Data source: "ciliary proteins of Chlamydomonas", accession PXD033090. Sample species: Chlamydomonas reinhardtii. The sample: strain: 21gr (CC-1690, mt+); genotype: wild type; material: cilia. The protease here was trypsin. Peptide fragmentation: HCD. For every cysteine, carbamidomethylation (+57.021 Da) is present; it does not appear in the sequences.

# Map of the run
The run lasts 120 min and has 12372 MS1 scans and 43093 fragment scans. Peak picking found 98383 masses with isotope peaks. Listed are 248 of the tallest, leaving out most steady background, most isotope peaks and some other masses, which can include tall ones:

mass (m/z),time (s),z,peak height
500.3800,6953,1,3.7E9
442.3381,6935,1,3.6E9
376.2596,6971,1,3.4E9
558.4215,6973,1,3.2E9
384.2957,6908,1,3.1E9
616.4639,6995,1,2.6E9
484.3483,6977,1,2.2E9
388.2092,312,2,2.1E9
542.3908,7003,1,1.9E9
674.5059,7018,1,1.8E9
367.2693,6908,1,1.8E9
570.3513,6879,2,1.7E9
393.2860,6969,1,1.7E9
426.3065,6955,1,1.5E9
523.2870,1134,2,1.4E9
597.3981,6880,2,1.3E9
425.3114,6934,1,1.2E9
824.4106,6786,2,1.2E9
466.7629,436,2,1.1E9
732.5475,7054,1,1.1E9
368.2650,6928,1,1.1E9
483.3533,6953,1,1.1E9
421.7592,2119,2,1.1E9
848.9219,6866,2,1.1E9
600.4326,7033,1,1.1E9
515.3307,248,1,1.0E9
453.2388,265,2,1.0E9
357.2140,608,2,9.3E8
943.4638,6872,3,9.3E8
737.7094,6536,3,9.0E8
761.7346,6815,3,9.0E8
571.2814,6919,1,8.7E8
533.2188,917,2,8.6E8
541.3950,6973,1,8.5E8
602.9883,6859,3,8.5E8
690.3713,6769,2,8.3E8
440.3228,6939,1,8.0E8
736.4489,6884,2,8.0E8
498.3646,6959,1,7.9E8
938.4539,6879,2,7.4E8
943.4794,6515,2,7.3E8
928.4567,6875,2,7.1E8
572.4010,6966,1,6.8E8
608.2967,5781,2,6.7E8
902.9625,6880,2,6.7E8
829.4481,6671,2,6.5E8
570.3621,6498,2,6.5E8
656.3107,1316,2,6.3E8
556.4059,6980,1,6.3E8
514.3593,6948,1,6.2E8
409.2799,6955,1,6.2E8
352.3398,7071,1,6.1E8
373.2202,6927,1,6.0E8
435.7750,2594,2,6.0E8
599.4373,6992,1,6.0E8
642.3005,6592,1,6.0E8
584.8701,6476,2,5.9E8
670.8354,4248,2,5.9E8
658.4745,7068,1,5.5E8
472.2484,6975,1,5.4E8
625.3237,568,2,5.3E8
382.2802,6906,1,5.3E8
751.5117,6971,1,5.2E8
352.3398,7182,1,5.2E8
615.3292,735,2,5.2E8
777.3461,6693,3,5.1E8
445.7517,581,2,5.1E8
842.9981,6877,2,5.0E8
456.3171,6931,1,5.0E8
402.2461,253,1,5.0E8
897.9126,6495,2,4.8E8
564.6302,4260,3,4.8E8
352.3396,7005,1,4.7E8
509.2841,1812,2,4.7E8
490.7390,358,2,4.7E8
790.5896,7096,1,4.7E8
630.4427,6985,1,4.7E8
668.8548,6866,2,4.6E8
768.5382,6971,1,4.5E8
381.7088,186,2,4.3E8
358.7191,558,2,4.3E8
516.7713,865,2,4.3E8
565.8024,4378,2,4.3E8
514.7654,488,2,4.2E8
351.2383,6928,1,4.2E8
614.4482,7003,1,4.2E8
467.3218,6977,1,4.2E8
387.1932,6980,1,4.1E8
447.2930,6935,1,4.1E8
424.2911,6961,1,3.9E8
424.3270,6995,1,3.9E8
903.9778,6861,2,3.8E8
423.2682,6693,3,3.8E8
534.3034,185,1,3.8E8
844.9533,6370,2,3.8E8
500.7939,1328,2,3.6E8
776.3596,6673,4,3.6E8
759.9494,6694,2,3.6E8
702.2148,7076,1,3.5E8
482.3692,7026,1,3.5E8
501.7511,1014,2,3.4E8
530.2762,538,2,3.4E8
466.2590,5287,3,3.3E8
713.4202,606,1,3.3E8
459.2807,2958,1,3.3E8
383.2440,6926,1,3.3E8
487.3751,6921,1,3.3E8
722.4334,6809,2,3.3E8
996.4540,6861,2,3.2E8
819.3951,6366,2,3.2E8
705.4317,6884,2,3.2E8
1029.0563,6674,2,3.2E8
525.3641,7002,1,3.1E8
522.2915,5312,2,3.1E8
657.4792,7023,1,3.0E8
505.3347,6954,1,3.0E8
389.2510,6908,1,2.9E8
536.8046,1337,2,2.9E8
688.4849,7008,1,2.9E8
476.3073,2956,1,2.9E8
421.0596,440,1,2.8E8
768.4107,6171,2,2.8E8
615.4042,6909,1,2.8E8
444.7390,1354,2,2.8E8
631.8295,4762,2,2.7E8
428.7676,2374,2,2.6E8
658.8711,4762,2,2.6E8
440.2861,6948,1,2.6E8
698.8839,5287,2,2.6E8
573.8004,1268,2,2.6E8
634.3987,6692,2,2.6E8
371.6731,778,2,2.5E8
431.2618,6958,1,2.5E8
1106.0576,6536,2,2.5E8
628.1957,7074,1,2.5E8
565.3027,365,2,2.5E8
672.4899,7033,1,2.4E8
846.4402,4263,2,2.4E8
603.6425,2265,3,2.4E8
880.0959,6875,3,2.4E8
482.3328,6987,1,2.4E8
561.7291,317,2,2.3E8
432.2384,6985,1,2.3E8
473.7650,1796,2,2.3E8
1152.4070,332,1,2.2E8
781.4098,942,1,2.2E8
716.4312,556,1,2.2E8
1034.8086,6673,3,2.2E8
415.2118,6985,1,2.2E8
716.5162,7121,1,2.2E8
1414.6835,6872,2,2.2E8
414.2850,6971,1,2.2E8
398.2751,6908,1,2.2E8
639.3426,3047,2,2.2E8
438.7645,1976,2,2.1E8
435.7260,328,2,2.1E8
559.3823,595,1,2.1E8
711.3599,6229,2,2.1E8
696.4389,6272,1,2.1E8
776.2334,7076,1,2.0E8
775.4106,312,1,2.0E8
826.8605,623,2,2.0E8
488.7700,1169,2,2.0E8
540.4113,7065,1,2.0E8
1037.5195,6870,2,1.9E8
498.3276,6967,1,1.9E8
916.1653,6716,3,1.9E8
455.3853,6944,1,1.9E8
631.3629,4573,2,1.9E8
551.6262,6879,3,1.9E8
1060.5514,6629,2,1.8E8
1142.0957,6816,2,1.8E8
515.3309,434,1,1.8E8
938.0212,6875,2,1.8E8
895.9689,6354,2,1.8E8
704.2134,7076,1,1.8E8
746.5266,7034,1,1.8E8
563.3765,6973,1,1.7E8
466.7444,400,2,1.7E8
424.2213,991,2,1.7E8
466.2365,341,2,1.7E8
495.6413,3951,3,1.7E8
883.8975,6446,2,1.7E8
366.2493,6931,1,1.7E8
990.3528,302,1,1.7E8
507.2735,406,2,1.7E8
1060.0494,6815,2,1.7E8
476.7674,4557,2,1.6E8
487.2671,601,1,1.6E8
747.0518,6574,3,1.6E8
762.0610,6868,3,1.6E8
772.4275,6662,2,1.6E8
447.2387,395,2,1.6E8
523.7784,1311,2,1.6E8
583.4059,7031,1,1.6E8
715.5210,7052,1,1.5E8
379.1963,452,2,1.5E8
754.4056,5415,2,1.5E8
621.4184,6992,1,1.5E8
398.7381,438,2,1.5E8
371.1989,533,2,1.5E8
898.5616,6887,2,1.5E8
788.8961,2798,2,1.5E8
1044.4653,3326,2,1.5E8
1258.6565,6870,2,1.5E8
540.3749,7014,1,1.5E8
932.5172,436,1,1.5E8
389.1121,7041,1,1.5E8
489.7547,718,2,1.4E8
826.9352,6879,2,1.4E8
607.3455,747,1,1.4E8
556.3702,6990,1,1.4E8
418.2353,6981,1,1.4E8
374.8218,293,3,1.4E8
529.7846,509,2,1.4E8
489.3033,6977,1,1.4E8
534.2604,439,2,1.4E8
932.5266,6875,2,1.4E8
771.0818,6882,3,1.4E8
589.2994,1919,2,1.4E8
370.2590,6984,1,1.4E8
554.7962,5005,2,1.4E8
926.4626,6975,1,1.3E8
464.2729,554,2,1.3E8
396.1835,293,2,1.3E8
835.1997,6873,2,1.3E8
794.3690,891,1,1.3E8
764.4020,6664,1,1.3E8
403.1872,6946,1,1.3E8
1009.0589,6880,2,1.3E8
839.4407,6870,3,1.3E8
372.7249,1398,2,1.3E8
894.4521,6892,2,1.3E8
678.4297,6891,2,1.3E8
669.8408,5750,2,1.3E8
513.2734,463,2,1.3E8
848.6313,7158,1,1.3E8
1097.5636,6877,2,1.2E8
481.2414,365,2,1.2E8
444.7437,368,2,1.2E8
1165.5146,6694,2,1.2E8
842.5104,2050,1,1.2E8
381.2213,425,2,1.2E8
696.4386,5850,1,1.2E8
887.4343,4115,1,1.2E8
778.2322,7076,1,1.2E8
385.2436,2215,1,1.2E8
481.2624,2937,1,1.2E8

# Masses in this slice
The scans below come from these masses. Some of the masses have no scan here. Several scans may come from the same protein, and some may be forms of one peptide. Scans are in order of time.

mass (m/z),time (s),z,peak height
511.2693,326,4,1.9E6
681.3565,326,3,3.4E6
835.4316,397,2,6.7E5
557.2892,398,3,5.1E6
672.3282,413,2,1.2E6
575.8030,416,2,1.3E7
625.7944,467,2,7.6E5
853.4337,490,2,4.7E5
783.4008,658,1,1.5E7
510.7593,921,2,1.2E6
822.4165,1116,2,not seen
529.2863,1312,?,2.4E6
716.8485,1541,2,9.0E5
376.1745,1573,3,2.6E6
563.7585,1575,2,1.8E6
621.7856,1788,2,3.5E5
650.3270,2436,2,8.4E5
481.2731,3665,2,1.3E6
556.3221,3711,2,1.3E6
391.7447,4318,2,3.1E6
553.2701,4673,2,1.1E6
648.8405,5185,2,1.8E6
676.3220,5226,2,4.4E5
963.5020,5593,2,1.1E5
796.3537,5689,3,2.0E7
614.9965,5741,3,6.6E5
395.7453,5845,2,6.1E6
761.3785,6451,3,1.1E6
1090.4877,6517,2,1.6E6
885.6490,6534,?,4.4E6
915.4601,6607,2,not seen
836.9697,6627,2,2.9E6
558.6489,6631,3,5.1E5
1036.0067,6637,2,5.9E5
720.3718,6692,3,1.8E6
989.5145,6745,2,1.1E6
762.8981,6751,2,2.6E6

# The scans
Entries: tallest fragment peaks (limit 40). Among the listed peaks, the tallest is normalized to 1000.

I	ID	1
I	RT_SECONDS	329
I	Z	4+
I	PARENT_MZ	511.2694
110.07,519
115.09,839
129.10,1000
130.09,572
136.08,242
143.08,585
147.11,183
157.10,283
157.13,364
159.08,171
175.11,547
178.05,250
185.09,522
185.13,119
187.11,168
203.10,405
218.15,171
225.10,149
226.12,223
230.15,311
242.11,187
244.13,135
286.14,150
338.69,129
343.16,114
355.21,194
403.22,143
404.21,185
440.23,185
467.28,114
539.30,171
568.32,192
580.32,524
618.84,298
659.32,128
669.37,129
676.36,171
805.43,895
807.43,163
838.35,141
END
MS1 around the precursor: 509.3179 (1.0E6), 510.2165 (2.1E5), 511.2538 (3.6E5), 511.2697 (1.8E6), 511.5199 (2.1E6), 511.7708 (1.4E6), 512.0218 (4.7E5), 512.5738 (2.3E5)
Fragment matches:
147.11 → y1
218.15 → y2
355.21 → y3
580.32 → y5
805.43 → y7
403.22 → y7^2
618.84 → y11^2
669.37 → y12^2
143.08 → b2
244.13 → b3
129.10 → y1-H2O
130.09 → y1-NH3
226.12 → b3-H2O
659.32 → b14-NH3^2
115.09 → a2
159.08 → internal-TG
175.11 → internal-TT-CO
185.09 → internal-TT-H2O
203.10 → internal-TT
230.15 → internal-TK
110.07 → imm. H
Proposed sequence: AATTTGTTTTTTKPQPQHAK [99%]

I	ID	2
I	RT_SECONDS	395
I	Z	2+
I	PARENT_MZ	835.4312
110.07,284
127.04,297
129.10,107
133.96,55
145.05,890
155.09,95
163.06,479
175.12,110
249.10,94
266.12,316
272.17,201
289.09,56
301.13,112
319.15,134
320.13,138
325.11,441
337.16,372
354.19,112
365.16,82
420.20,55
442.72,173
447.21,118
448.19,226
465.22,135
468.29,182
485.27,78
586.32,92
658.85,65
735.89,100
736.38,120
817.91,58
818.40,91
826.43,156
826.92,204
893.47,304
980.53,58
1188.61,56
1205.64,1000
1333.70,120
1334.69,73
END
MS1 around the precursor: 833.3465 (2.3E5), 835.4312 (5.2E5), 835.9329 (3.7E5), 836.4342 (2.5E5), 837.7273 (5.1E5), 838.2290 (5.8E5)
Fragment matches:
175.12 → y1
272.17 → y2
468.29 → y4
980.53 → y8
1205.64 → y10
1333.70 → y11
735.89 → y12^2
337.16 → b3
465.22 → b4
818.40 → b7
1188.61 → y10-NH3
658.85 → y11-NH3^2
319.15 → b3-H2O
320.13 → b3-NH3
447.21 → b4-H2O
448.19 → b4-NH3
826.43 → parent-H2O^2
826.92 → parent-NH3^2
266.12 → internal-HQ
110.07 → imm. H
736.38 → y12^2 isotope
Proposed sequence: QAHQPQQQQQPVPR [99%]

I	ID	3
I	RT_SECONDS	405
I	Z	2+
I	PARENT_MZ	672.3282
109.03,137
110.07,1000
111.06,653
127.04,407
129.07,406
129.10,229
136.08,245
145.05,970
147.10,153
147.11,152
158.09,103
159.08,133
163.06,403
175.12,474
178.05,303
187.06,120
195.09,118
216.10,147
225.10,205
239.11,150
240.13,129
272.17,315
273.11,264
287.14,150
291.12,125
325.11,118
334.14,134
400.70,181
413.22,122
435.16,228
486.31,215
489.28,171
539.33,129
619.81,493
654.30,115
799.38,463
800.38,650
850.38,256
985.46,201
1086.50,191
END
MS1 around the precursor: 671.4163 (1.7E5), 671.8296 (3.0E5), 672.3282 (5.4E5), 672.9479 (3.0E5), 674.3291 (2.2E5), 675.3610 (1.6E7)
Fragment matches: no assignments
Proposed sequence: unknown

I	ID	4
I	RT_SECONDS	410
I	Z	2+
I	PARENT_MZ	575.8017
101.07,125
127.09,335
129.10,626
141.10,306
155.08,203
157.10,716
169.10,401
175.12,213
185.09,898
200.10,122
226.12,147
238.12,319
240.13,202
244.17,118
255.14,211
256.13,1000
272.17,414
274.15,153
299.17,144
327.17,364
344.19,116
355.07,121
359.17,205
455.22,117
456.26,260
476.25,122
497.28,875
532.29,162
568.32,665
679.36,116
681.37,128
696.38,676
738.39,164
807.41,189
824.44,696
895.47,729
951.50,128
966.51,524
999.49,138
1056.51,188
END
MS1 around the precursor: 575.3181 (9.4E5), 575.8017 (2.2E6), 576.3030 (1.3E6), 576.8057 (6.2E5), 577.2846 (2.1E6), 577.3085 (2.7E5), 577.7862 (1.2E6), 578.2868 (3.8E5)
Fragment matches:
175.12 → y1
272.17 → y2
497.28 → y4
568.32 → y5
696.38 → y6
824.44 → y7
895.47 → y8
966.51 → y9
532.29 → y10^2
185.09 → b2
256.13 → b3
327.17 → b4
455.22 → b5
255.14 → y2-NH3
679.36 → y6-NH3
807.41 → y7-NH3
238.12 → b3-H2O
157.10 → a2
299.17 → a4
141.10 → internal-PA-CO
169.10 → internal-PA
200.10 → internal-AQ
226.12 → internal-PQ
240.13 → internal-PAA
101.07 → imm. Q
Proposed sequence: SPAAQQAPQPR [99%]

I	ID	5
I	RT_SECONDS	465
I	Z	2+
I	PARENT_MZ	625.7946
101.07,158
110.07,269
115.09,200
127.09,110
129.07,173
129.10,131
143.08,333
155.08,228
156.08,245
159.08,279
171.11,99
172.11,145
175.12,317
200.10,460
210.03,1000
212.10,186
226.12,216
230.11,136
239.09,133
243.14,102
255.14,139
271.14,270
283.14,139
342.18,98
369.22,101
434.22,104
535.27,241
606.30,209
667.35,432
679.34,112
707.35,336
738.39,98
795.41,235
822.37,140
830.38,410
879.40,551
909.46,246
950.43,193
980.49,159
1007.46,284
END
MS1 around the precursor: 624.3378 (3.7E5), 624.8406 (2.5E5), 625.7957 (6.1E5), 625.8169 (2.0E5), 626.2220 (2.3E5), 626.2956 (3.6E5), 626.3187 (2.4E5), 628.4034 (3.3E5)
Fragment matches:
175.12 → y1
434.22 → y3
535.27 → y4
606.30 → y5
707.35 → y6
822.37 → y7
879.40 → y8
950.43 → y9
1007.46 → y10
143.08 → b2
226.12 → b3-H2O
283.14 → b4-H2O
115.09 → a2
212.10 → internal-ATG-H2O
230.11 → internal-ATG
Proposed sequence: AATGAGDTATVCR [99%]

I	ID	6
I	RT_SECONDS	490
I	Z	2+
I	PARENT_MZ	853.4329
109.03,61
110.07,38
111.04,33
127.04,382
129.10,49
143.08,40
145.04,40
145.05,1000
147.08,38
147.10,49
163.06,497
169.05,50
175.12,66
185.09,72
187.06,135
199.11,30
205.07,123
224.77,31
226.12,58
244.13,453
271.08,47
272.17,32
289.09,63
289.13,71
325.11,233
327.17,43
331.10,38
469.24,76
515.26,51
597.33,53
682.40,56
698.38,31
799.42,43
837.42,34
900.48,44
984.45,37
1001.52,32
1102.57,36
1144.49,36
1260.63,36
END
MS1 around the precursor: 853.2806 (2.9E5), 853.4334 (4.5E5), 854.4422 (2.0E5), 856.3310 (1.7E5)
Against scan 1, this peptide measures about 336.20 Da lighter. The peaks in common include that scan's b2 and b3. Shifted by that mass: scan 1's y7 to 469.24 (y4 here).
Fragment matches:
147.08 → y1
469.24 → y4
597.33 → y5
698.38 → y6
799.42 → y7
900.48 → y8
1001.52 → y9
1102.57 → y10
1260.63 → y12
143.08 → b2
244.13 → b3
226.12 → b3-H2O
327.17 → b4-H2O
Proposed sequence: AATTTGTTTTTTKPQPQ [99%]

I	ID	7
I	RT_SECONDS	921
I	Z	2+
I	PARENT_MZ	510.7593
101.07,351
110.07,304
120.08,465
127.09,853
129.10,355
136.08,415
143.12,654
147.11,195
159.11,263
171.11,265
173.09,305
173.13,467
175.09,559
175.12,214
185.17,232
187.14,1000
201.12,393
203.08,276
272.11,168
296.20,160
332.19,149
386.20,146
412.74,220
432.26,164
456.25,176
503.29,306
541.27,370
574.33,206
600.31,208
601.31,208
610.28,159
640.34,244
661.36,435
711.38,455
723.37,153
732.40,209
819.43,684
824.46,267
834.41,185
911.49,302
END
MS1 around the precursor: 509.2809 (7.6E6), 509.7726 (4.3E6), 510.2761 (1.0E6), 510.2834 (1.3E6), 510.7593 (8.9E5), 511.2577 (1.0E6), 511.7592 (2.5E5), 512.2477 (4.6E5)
Fragment matches: no assignments
Proposed sequence: no confident match
A peptide near this m/z would explain some peaks: AMSASAAGSLR [z=2] - y1 175.12, b2 203.08, y4 432.26, y5 503.29, y6 574.33, y7 661.36, y8 732.40, y9 819.43

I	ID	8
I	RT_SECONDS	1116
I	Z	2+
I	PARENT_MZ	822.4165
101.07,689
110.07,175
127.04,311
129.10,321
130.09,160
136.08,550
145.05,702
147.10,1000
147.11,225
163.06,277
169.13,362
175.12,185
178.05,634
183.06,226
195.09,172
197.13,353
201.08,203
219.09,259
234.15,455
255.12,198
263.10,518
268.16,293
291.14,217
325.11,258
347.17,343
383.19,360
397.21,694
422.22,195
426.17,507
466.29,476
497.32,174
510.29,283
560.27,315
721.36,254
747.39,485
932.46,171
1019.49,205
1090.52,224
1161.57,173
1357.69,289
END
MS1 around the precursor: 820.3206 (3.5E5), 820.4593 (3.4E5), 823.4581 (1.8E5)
Fragment matches:
147.11 → y1
234.15 → y2
422.22 → y4
747.39 → y7
932.46 → y9
1019.49 → y10
1090.52 → y11
1161.57 → y12
1357.69 → y14
129.10 → y1-H2O
130.09 → y1-NH3
101.07 → imm. Q
Proposed sequence: ASQPVAASGQPEVSTSK [99%]

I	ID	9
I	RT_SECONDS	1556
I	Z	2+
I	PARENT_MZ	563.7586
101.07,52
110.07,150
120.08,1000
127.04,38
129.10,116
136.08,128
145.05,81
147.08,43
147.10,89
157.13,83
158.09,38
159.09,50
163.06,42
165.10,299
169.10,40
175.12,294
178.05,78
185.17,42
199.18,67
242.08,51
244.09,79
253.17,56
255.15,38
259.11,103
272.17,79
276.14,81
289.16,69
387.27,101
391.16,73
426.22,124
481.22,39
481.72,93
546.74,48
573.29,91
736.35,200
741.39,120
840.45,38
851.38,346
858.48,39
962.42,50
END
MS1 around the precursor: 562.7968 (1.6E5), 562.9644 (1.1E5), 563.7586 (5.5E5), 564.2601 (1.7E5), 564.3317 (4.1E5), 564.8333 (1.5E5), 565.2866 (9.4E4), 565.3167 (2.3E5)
Fragment matches:
175.12 → y1
289.16 → y2
426.22 → y3
573.29 → y4
736.35 → y5
851.38 → y6
276.14 → b2
391.16 → b3
158.09 → y1-NH3
962.42 → y7-NH3
481.22 → y7-H2O^2
481.72 → y7-NH3^2
259.11 → b2-NH3
244.09 → internal-QD
101.07 → imm. Q
110.07 → imm. H
120.08 → imm. F
136.08 → imm. Y
Proposed sequence: FQDYFHNR [99%]

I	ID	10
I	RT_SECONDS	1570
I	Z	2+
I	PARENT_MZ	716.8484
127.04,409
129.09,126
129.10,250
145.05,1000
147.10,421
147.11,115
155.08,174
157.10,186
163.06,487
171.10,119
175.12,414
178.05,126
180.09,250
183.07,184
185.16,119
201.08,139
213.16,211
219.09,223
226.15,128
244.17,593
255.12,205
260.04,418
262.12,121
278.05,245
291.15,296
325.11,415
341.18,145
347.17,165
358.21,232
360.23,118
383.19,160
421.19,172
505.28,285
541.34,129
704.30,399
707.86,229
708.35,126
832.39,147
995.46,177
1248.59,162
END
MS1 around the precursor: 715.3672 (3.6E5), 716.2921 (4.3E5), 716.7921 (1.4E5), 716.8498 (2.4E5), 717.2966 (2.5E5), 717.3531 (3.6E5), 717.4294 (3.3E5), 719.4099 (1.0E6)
Fragment matches:
175.12 → y1
421.19 → y3
704.30 → y6
832.39 → y7
995.46 → y8
1248.59 → y11
157.10 → a2
708.35 → parent-NH3^2
Proposed sequence: SPGPVYKPADMDR [99%]

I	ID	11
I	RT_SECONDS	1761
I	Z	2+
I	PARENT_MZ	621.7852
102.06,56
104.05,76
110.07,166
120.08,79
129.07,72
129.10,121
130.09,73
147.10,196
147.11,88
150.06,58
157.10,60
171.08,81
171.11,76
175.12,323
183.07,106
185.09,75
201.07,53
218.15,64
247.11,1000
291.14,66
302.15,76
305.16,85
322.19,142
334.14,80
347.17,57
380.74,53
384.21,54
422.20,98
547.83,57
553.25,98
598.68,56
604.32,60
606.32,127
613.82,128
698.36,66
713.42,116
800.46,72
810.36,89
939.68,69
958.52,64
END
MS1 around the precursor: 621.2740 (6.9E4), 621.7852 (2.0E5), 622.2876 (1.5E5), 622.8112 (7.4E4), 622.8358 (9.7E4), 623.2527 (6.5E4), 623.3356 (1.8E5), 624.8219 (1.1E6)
Fragment matches:
150.06 → y1
247.11 → y2
334.14 → y3
322.19 → b3
553.25 → b5
810.36 → b8
102.06 → imm. E
104.05 → imm. M
110.07 → imm. H
Proposed sequence: LAHCAGAEVSPM [99%]

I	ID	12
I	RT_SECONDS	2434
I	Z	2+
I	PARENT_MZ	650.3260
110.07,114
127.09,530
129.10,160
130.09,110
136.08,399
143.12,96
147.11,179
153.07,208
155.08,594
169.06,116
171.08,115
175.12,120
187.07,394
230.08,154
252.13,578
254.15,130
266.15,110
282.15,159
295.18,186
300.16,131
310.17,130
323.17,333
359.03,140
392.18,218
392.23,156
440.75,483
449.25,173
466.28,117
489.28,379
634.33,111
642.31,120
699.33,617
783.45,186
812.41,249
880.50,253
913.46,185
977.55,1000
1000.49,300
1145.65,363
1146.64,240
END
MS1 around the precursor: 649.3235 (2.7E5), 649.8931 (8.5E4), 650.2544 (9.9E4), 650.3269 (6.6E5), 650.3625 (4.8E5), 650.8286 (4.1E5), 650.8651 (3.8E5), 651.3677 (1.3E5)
Fragment matches:
147.11 → y1
310.17 → y2
642.31 → y6
699.33 → y7
812.41 → y8
913.46 → y9
1000.49 → y10
187.07 → b2
300.16 → b3
129.10 → y1-H2O
130.09 → y1-NH3
169.06 → b2-H2O
282.15 → b3-H2O
136.08 → imm. Y
Proposed sequence: EGLSTLGSSGTYK [99%]
Another precursor seems to contribute: GPPAPPPAVAAAQR [z=2] - b2 155.08, y1 175.12, b3 252.13, b4 323.17, y8 783.45, y9 880.50, y10 977.55

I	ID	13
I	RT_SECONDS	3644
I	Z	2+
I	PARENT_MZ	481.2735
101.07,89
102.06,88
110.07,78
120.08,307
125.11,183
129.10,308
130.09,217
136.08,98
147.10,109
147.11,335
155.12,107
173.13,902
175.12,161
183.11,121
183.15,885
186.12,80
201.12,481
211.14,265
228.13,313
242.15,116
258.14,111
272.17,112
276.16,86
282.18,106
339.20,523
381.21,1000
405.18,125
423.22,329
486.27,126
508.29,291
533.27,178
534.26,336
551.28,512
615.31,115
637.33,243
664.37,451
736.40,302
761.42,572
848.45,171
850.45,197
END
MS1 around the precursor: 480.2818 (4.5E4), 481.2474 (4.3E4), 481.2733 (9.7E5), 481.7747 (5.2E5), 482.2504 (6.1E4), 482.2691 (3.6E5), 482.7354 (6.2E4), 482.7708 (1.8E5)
Fragment matches:
147.11 → y1
276.16 → y2
423.22 → y3
551.28 → y4
664.37 → y5
761.42 → y6
381.21 → y6^2
848.45 → y7
201.12 → b2
129.10 → y1-H2O
130.09 → y1-NH3
258.14 → y2-H2O
533.27 → y4-H2O
534.26 → y4-NH3
183.11 → b2-H2O
173.13 → a2
183.15 → internal-PI-CO
211.14 → internal-PI
242.15 → internal-IQ
339.20 → internal-PIQ
405.18 → internal-QFE
486.27 → internal-PIQF
615.31 → internal-PIQFE
101.07 → imm. Q
102.06 → imm. E
120.08 → imm. F
Proposed sequence: LSPIQFEK [99%]

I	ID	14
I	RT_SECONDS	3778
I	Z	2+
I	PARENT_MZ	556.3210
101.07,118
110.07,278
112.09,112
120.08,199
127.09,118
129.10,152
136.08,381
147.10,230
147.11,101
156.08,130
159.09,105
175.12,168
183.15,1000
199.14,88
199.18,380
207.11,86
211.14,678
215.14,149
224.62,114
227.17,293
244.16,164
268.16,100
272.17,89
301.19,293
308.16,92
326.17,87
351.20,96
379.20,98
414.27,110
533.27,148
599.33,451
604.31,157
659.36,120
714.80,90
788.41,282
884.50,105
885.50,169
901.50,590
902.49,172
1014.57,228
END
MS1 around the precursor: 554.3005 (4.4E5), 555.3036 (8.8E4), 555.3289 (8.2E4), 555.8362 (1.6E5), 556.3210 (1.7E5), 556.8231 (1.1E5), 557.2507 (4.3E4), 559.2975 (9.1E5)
Fragment matches:
147.11 → y1
244.16 → y2
301.19 → y3
414.27 → y4
659.36 → y7
788.41 → y8
901.50 → y9
1014.57 → y10
211.14 → b2
129.10 → y1-H2O
183.15 → a2
199.18 → internal-LL-CO
215.14 → internal-TL
227.17 → internal-LL
268.16 → internal-LGP
Proposed sequence: PLLESGTLGPK [99%]

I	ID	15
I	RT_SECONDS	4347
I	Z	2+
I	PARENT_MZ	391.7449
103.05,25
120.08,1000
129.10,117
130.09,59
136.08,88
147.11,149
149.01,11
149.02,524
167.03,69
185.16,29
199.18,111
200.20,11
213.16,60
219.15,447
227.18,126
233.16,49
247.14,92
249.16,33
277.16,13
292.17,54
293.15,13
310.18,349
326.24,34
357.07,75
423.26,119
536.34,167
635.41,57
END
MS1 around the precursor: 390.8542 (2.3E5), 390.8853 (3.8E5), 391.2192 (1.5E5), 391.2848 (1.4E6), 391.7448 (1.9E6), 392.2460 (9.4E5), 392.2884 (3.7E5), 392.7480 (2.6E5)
Fragment matches: no assignments
Proposed sequence: unassigned

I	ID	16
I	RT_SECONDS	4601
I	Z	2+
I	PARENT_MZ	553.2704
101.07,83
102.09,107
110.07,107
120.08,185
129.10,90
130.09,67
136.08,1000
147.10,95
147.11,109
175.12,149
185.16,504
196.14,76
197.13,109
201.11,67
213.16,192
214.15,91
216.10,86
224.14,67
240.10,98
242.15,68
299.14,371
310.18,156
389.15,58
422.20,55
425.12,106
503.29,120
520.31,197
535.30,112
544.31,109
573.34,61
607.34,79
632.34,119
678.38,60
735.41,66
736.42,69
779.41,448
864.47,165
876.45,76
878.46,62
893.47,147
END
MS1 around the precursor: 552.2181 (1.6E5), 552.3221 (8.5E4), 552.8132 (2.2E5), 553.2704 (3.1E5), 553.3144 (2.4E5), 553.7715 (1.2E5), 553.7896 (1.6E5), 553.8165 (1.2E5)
Fragment matches:
175.12 → y1
503.29 → y4
632.34 → y5
779.41 → y6
299.14 → a2
120.08 → imm. F
136.08 → imm. Y
Proposed sequence: YYFELNTR [99%]

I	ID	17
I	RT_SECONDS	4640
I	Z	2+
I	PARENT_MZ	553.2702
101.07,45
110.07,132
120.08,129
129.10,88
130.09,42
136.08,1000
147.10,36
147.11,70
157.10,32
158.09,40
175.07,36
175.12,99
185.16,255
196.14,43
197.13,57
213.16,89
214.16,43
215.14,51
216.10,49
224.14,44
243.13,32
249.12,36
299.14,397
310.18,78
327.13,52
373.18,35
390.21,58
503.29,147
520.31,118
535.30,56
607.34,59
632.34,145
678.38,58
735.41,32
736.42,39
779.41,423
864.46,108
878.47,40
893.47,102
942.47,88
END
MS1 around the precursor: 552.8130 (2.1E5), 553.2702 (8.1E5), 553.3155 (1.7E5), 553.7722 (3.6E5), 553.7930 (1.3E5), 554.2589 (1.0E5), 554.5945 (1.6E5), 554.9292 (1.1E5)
Same precursor as scan 16. Recurring here: scan 16's y1, y4, y5 and y6.
Fragment matches:
175.12 → y1
390.21 → y3
503.29 → y4
632.34 → y5
779.41 → y6
942.47 → y7
327.13 → b2
158.09 → y1-NH3
373.18 → y3-NH3
299.14 → a2
215.14 → internal-EL-CO
216.10 → internal-NT
243.13 → internal-EL
120.08 → imm. F
136.08 → imm. Y
Proposed sequence: YYFELNTR [99%]

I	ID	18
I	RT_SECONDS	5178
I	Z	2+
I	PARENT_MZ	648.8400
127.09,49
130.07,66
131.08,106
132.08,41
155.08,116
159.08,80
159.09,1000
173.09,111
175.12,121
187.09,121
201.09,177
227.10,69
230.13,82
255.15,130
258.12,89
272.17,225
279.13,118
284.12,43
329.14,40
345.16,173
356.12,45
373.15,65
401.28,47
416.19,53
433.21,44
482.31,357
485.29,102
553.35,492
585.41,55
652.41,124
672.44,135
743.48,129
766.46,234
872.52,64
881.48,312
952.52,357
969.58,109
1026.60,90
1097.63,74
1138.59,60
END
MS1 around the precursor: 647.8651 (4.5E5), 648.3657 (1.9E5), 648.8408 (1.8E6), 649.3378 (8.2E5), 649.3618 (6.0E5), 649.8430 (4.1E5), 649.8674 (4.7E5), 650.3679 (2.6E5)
Fragment matches:
175.12 → y1
272.17 → y2
482.31 → y4
553.35 → y5
652.41 → y6
766.46 → y7
881.48 → y8
952.52 → y9
1138.59 → y10
159.08 → b2
345.16 → b3
416.19 → b4
255.15 → y2-NH3
131.08 → a2
230.13 → internal-AW-CO
258.12 → internal-AW
329.14 → internal-DNV
373.15 → internal-WAD
159.09 → imm. W
Proposed sequence: SAWADNVAPIPR [99%]

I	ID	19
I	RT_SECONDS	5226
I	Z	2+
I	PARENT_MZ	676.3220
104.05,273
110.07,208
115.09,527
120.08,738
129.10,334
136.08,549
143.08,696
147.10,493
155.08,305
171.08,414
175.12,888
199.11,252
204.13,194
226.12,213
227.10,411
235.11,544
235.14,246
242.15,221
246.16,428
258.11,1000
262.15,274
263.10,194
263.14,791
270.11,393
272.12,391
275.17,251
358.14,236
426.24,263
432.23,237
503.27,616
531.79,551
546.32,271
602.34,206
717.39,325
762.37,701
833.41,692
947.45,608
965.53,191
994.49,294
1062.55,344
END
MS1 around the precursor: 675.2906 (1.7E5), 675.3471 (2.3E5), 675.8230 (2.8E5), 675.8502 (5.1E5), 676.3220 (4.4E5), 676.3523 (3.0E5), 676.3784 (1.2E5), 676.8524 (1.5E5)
Fragment matches:
175.12 → y1
246.16 → y2
432.23 → y3
503.27 → y4
602.34 → y5
762.37 → y6
833.41 → y7
947.45 → y8
143.08 → b2
258.11 → b3
115.09 → a2
235.11 → internal-DF-CO
263.10 → internal-DF
120.08 → imm. F
Proposed sequence: AADFNACVAWAR [90%]

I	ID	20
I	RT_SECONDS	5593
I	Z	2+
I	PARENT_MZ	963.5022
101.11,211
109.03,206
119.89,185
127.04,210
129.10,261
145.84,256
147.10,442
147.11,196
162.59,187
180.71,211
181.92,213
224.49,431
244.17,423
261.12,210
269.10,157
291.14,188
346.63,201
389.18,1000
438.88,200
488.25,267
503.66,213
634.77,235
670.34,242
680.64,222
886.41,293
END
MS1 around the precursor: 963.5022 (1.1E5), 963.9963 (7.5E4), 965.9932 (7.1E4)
Fragment matches: no assignments
Proposed sequence: unknown

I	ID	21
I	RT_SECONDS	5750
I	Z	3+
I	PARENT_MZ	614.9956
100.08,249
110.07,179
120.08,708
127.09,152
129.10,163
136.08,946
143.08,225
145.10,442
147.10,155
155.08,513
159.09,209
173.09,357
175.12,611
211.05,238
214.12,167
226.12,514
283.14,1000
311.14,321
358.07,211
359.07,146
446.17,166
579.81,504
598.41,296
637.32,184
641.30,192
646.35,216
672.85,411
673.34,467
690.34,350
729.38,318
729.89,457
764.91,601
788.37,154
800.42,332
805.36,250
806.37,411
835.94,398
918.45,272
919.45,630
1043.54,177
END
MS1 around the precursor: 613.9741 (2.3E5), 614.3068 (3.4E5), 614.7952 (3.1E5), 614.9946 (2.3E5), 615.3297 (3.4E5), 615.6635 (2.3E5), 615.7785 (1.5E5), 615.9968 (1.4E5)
Fragment matches:
175.12 → y1
579.81 → y10^2
637.32 → y11^2
672.85 → y12^2
729.38 → y13^2
764.91 → y14^2
800.42 → y15^2
835.94 → y16^2
173.09 → b2
155.08 → b2-H2O
226.12 → b3-H2O
145.10 → a2
214.12 → internal-AAA
729.89 → y13^2 isotope
Proposed sequence: ATAAALADVQAESEALRR [90%]

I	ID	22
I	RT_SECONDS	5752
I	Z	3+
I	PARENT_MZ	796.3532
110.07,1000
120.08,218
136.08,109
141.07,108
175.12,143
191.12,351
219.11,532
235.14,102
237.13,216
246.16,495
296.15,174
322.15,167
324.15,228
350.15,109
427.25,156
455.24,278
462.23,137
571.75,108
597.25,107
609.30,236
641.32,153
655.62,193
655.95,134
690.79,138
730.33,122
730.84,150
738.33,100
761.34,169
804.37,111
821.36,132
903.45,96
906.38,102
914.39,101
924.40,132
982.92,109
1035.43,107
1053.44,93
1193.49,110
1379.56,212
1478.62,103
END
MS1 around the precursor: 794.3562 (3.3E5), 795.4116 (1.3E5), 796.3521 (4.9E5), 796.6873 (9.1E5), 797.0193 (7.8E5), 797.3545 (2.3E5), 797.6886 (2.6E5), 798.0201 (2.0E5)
Fragment matches: no assignments
Proposed sequence: no reliable match

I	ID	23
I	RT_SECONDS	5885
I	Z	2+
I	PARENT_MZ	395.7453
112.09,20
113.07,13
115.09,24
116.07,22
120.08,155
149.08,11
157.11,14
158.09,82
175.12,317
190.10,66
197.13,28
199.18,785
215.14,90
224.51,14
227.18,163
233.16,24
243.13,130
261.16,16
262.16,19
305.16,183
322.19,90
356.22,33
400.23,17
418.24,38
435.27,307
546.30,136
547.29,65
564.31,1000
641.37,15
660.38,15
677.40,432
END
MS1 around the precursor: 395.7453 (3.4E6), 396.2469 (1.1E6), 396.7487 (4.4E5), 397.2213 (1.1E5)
Fragment matches:
175.12 → y1
262.16 → y2
564.31 → y5
677.40 → y6
227.18 → b2
157.11 → y1-H2O
158.09 → y1-NH3
546.30 → y5-H2O
547.29 → y5-NH3
660.38 → y6-NH3
199.18 → a2
112.09 → imm. R-NH3
Proposed sequence: LLSSKSR [50%]

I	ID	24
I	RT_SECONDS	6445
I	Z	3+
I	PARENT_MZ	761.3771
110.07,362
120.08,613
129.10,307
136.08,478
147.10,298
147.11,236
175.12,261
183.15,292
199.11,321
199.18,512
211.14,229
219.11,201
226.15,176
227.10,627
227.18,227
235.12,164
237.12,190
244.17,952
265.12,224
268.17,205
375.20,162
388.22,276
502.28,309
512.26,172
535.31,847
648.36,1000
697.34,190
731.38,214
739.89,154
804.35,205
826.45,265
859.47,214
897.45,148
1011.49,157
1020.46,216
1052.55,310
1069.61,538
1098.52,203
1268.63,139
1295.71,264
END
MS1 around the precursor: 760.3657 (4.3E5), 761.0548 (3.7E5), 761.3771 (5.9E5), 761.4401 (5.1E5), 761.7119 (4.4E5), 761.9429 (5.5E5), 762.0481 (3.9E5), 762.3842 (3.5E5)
Fragment matches:
147.11 → y1
375.20 → y3
512.26 → y4
697.34 → y6
897.45 → y8
1011.49 → y9
1098.52 → y10
1268.63 → y12
739.89 → y14^2
804.35 → b7
129.10 → y1-H2O
731.38 → y14-NH3^2
268.17 → internal-PLG
110.07 → imm. H
136.08 → imm. Y
Proposed sequence: NPYNSLDPLGLSNTVNAHNNK [90%]

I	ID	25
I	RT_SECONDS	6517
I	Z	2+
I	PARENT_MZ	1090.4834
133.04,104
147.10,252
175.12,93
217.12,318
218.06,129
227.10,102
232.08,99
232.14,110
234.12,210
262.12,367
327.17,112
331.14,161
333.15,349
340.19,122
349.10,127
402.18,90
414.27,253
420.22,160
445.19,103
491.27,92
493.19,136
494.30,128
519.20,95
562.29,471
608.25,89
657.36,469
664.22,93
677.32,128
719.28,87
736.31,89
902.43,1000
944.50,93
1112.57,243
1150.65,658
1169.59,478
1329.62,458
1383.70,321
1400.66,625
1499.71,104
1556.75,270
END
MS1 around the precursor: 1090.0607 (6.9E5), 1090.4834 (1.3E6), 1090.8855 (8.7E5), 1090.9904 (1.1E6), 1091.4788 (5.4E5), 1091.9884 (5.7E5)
Fragment matches:
175.12 → y1
232.14 → y2
420.22 → y4
562.29 → y6
677.32 → y7
902.43 → y10
1112.57 → y12
1169.59 → y13
1329.62 → y14
1400.66 → y15
1499.71 → y16
1556.75 → y17
262.12 → b2
333.15 → b3
493.19 → b4
664.22 → b6-NH3
234.12 → a2
218.06 → internal-CG
232.08 → internal-AC
331.14 → internal-VAC
349.10 → internal-CMG
133.04 → imm. C(cam)
Proposed sequence: NFACMGVACGPLPGADAASTGR [90%]

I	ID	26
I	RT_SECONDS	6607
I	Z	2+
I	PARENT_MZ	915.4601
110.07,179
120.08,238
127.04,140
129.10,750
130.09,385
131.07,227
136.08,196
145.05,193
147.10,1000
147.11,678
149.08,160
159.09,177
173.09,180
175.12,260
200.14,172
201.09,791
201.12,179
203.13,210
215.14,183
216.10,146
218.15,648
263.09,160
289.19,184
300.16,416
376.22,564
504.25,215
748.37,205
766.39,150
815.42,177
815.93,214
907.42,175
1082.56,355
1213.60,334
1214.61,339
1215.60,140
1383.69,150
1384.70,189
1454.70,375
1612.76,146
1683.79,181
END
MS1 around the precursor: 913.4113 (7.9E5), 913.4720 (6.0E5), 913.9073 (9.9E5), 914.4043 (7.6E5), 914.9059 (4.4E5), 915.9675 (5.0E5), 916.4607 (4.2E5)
Fragment matches:
147.11 → y1
218.15 → y2
289.19 → y3
376.22 → y4
748.37 → y7
1213.60 → y11
1383.69 → y13
815.42 → y15^2
201.09 → b2
300.16 → b3
504.25 → b5
1082.56 → b10
1454.70 → b13
1612.76 → b15
1683.79 → b16
129.10 → y1-H2O
130.09 → y1-NH3
200.14 → y2-H2O
201.12 → y2-NH3
173.09 → a2
120.08 → imm. F
159.09 → imm. W
1384.70 → y13 isotope
Proposed sequence: AEVFGIPRPDWADSAAK [90%]

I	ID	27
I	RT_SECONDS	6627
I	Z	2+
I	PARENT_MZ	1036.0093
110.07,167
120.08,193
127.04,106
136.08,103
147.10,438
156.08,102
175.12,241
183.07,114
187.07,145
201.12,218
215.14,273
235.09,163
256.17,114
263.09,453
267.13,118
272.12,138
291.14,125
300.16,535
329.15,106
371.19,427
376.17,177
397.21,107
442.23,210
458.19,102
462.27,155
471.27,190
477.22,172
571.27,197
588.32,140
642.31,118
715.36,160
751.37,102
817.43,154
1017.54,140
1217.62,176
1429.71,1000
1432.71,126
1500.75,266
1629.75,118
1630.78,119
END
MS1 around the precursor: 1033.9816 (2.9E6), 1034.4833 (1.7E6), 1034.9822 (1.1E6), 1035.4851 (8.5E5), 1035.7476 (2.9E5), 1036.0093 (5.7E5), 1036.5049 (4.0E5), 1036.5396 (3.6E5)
Fragment matches:
175.12 → y1
588.32 → y4
817.43 → y6
1017.54 → y8
1217.62 → y10
1429.71 → y12
715.36 → y12^2
1500.75 → y13
187.07 → b2
300.16 → b3
371.19 → b4
442.23 → b5
571.27 → b6
642.31 → b7
201.12 → internal-SI
215.14 → internal-IT
256.17 → internal-ALA
272.12 → internal-AAE
110.07 → imm. H
136.08 → imm. Y
Proposed sequence: DALAAEAPDAESITQHYLR [99%]

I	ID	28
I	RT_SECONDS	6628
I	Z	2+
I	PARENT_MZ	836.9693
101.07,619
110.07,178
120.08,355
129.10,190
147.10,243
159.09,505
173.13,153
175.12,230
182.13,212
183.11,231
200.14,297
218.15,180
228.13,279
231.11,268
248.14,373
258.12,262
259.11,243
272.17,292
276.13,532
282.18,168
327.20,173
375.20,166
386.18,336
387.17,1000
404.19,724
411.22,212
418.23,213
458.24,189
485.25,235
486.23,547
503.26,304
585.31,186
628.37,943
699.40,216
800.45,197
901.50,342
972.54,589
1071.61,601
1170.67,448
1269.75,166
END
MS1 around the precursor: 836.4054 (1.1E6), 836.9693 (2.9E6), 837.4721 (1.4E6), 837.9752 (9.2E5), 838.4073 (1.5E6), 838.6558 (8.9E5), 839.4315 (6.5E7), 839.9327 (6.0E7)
Fragment matches:
218.15 → y2
418.23 → y4
628.37 → y6
699.40 → y7
800.45 → y8
901.50 → y9
972.54 → y10
1071.61 → y11
1170.67 → y12
1269.75 → y13
276.13 → b2
404.19 → b3
503.26 → b4
129.10 → y1-H2O
200.14 → y2-H2O
258.12 → b2-H2O
259.11 → b2-NH3
386.18 → b3-H2O
387.17 → b3-NH3
485.25 → b4-H2O
486.23 → b4-NH3
585.31 → b5-NH3
101.07 → a1
248.14 → a2
228.13 → internal-QV
282.18 → internal-APL
327.20 → internal-QVV
375.20 → internal-FQV
411.22 → internal-PLAE
120.08 → imm. F
Proposed sequence: QFQVVVATTAPLAEAK [99%]

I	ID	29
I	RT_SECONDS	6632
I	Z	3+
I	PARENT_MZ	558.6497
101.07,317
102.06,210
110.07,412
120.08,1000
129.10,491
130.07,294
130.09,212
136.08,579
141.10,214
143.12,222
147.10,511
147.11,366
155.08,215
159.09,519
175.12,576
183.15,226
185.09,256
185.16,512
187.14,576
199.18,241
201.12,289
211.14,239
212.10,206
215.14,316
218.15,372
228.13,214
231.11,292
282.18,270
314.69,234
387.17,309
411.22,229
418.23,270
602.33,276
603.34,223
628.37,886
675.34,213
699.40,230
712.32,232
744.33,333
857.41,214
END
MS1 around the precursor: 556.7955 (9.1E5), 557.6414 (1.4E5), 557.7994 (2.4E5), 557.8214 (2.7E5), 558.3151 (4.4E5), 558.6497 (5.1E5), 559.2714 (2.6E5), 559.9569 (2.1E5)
Fragment matches:
147.11 → y1
218.15 → y2
418.23 → y4
628.37 → y6
314.69 → y6^2
699.40 → y7
602.33 → b5
129.10 → y1-H2O
130.09 → y1-NH3
201.12 → y2-NH3
387.17 → b3-NH3
101.07 → a1
282.18 → internal-APL
411.22 → internal-PLAE
102.06 → imm. E
120.08 → imm. F
Proposed sequence: QFQVVVATTAPLAEAK isolated at M+1 [90%]

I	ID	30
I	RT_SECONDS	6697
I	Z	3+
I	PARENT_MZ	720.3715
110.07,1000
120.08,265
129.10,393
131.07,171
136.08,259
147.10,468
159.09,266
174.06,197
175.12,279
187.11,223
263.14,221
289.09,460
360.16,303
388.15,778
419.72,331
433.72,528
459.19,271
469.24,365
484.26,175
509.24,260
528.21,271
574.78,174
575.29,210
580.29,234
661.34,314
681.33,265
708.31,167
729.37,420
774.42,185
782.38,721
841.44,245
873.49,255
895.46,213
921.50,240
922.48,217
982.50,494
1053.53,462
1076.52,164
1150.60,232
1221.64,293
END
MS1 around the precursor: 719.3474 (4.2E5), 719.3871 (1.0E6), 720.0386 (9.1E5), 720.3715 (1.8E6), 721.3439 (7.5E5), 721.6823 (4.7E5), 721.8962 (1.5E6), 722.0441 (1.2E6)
Fragment matches:
175.12 → y1
661.34 → y5
774.42 → y6
921.50 → y7
1150.60 → y10
1221.64 → y11
729.37 → b6
433.72 → b7^2
469.24 → b8^2
574.78 → b11-H2O^2
110.07 → imm. H
120.08 → imm. F
159.09 → imm. W
575.29 → b11-H2O^2 isotope
Proposed sequence: RLDALCHAAGTAFIWAQTR isolated at M+1 [90%]

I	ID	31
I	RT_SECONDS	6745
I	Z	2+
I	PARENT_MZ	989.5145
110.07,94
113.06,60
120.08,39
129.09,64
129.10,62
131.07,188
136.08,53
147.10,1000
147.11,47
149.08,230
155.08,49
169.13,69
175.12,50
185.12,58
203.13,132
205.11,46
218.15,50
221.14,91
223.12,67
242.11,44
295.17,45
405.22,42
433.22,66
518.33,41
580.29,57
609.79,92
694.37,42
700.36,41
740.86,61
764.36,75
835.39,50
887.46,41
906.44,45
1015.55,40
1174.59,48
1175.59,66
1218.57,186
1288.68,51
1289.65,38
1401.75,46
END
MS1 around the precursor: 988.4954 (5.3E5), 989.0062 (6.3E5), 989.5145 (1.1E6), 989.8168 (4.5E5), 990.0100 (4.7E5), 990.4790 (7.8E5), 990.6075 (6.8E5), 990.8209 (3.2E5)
Fragment matches:
147.11 → y1
218.15 → y2
1015.55 → y11
1175.59 → y12
1288.68 → y13
1401.75 → y14
129.10 → y1-H2O
Proposed sequence: MATSSVLICGAN[Deamidated]GLGVEVAK [45%]; or MATSSVLICGANGLGVEVAK isolated at M+1 [20%]
Deamidation and a 13C precursor both add about 1 Da.

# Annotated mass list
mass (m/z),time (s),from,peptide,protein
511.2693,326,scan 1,AATTTGTTTTTTKPQPQHAK,Uncharacterized protein (A0A2K3D742)
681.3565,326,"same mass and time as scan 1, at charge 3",AATTTGTTTTTTKPQPQHAK,Uncharacterized protein (A0A2K3D742)
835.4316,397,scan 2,QAHQPQQQQQPVPR,Uncharacterized protein (A0A2K3D742)
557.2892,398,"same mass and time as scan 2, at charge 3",QAHQPQQQQQPVPR,Uncharacterized protein (A0A2K3D742)
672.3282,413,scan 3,no label,-
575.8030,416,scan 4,SPAAQQAPQPR,Uncharacterized protein (A0A2K3D742)
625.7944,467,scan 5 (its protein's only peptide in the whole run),AATGAGDTATVCR,MYND-type domain-containing protein (A0A2K3D5G5) (rests on one peptide)
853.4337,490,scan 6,AATTTGTTTTTTKPQPQ,Uncharacterized protein (A0A2K3D742)
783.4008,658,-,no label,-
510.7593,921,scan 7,no label,-
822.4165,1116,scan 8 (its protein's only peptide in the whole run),ASQPVAASGQPEVSTSK,Uncharacterized protein (A0A2K3CRB9) (rests on one peptide)
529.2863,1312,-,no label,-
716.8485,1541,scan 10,SPGPVYKPADMDR,Uncharacterized protein (A0A2K3D742)
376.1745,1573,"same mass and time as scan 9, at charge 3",FQDYFHNR,E1 ubiquitin-activating enzyme (A8J1C1)
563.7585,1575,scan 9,FQDYFHNR,E1 ubiquitin-activating enzyme (A8J1C1)
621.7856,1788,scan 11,LAHCAGAEVSPM,E1 ubiquitin-activating enzyme (A8J1C1)
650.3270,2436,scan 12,EGLSTLGSSGTYK,Uncharacterized protein (A0A2K3D742)
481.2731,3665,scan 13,LSPIQFEK,E1 ubiquitin-activating enzyme (A8J1C1)
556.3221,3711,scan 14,PLLESGTLGPK,E1 ubiquitin-activating enzyme (A8J1C1)
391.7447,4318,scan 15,no label,-
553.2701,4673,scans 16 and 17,YYFELNTR,Uncharacterized protein (A8I6L8)
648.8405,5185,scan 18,SAWADNVAPIPR,Uncharacterized protein (A0A2K3D742)
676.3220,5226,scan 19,AADFNACVAWAR,E1 ubiquitin-activating enzyme (A8J1C1)
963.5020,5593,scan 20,no label,-
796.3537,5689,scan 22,no label,-
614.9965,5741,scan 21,ATAAALADVQAESEALRR,Uncharacterized protein (A8I6L8)
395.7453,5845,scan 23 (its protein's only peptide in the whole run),LLSSKSR (uncertain),"Uncharacterized protein (A0A2K3DTV3), if the peptide is right (rests on one peptide)"
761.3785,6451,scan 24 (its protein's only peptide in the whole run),NPYNSLDPLGLSNTVNAHNNK,Uncharacterized protein (A0A2K3DYY4) (rests on one peptide)
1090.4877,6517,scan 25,NFACMGVACGPLPGADAASTGR,E1 ubiquitin-activating enzyme (A8J1C1)
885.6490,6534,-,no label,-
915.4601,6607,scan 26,AEVFGIPRPDWADSAAK,E1 ubiquitin-activating enzyme (A8J1C1)
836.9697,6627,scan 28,QFQVVVATTAPLAEAK,E1 ubiquitin-activating enzyme (A8J1C1)
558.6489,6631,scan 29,QFQVVVATTAPLAEAK isolated at M+1,E1 ubiquitin-activating enzyme (A8J1C1)
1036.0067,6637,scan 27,DALAAEAPDAESITQHYLR,Uncharacterized protein (A0A2K3D742)
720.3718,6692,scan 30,RLDALCHAAGTAFIWAQTR isolated at M+1,E1 ubiquitin-activating enzyme (A8J1C1)
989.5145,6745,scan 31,MATSSVLICGAN[Deamidated]GLGVEVAK (only a guess),"E1 ubiquitin-activating enzyme (A8J1C1), if the peptide is right"
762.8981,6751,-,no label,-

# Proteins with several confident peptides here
- Scans 1, 2, 4, 6, 10, 12, 18 and 27: 8 peptides of Uncharacterized protein (CHLRE_12g555378v5, A0A2K3D742). These scans cover residues 327-337, 382-401, 403-416, 419-437, 533-544, 716-728 and 857-869 of its 958 residues.
- Scans 9, 11, 13, 14, 19, 25, 26, 28, 29 and 30: 9 peptides of E1 ubiquitin-activating enzyme (CHLRE_09g386400v5, A8J1C1). These scans cover residues 144-178, 376-387, 478-499, 594-604, 701-712, 715-722, 774-790 and 856-863 of its 1061 residues. Scan 31 may belong here too.
- Scans 16, 17 and 21: 2 peptides of Uncharacterized protein (CHLRE_07g317850v5, A8I6L8). These scans cover residues 170-177 and 299-316 of its 446 residues.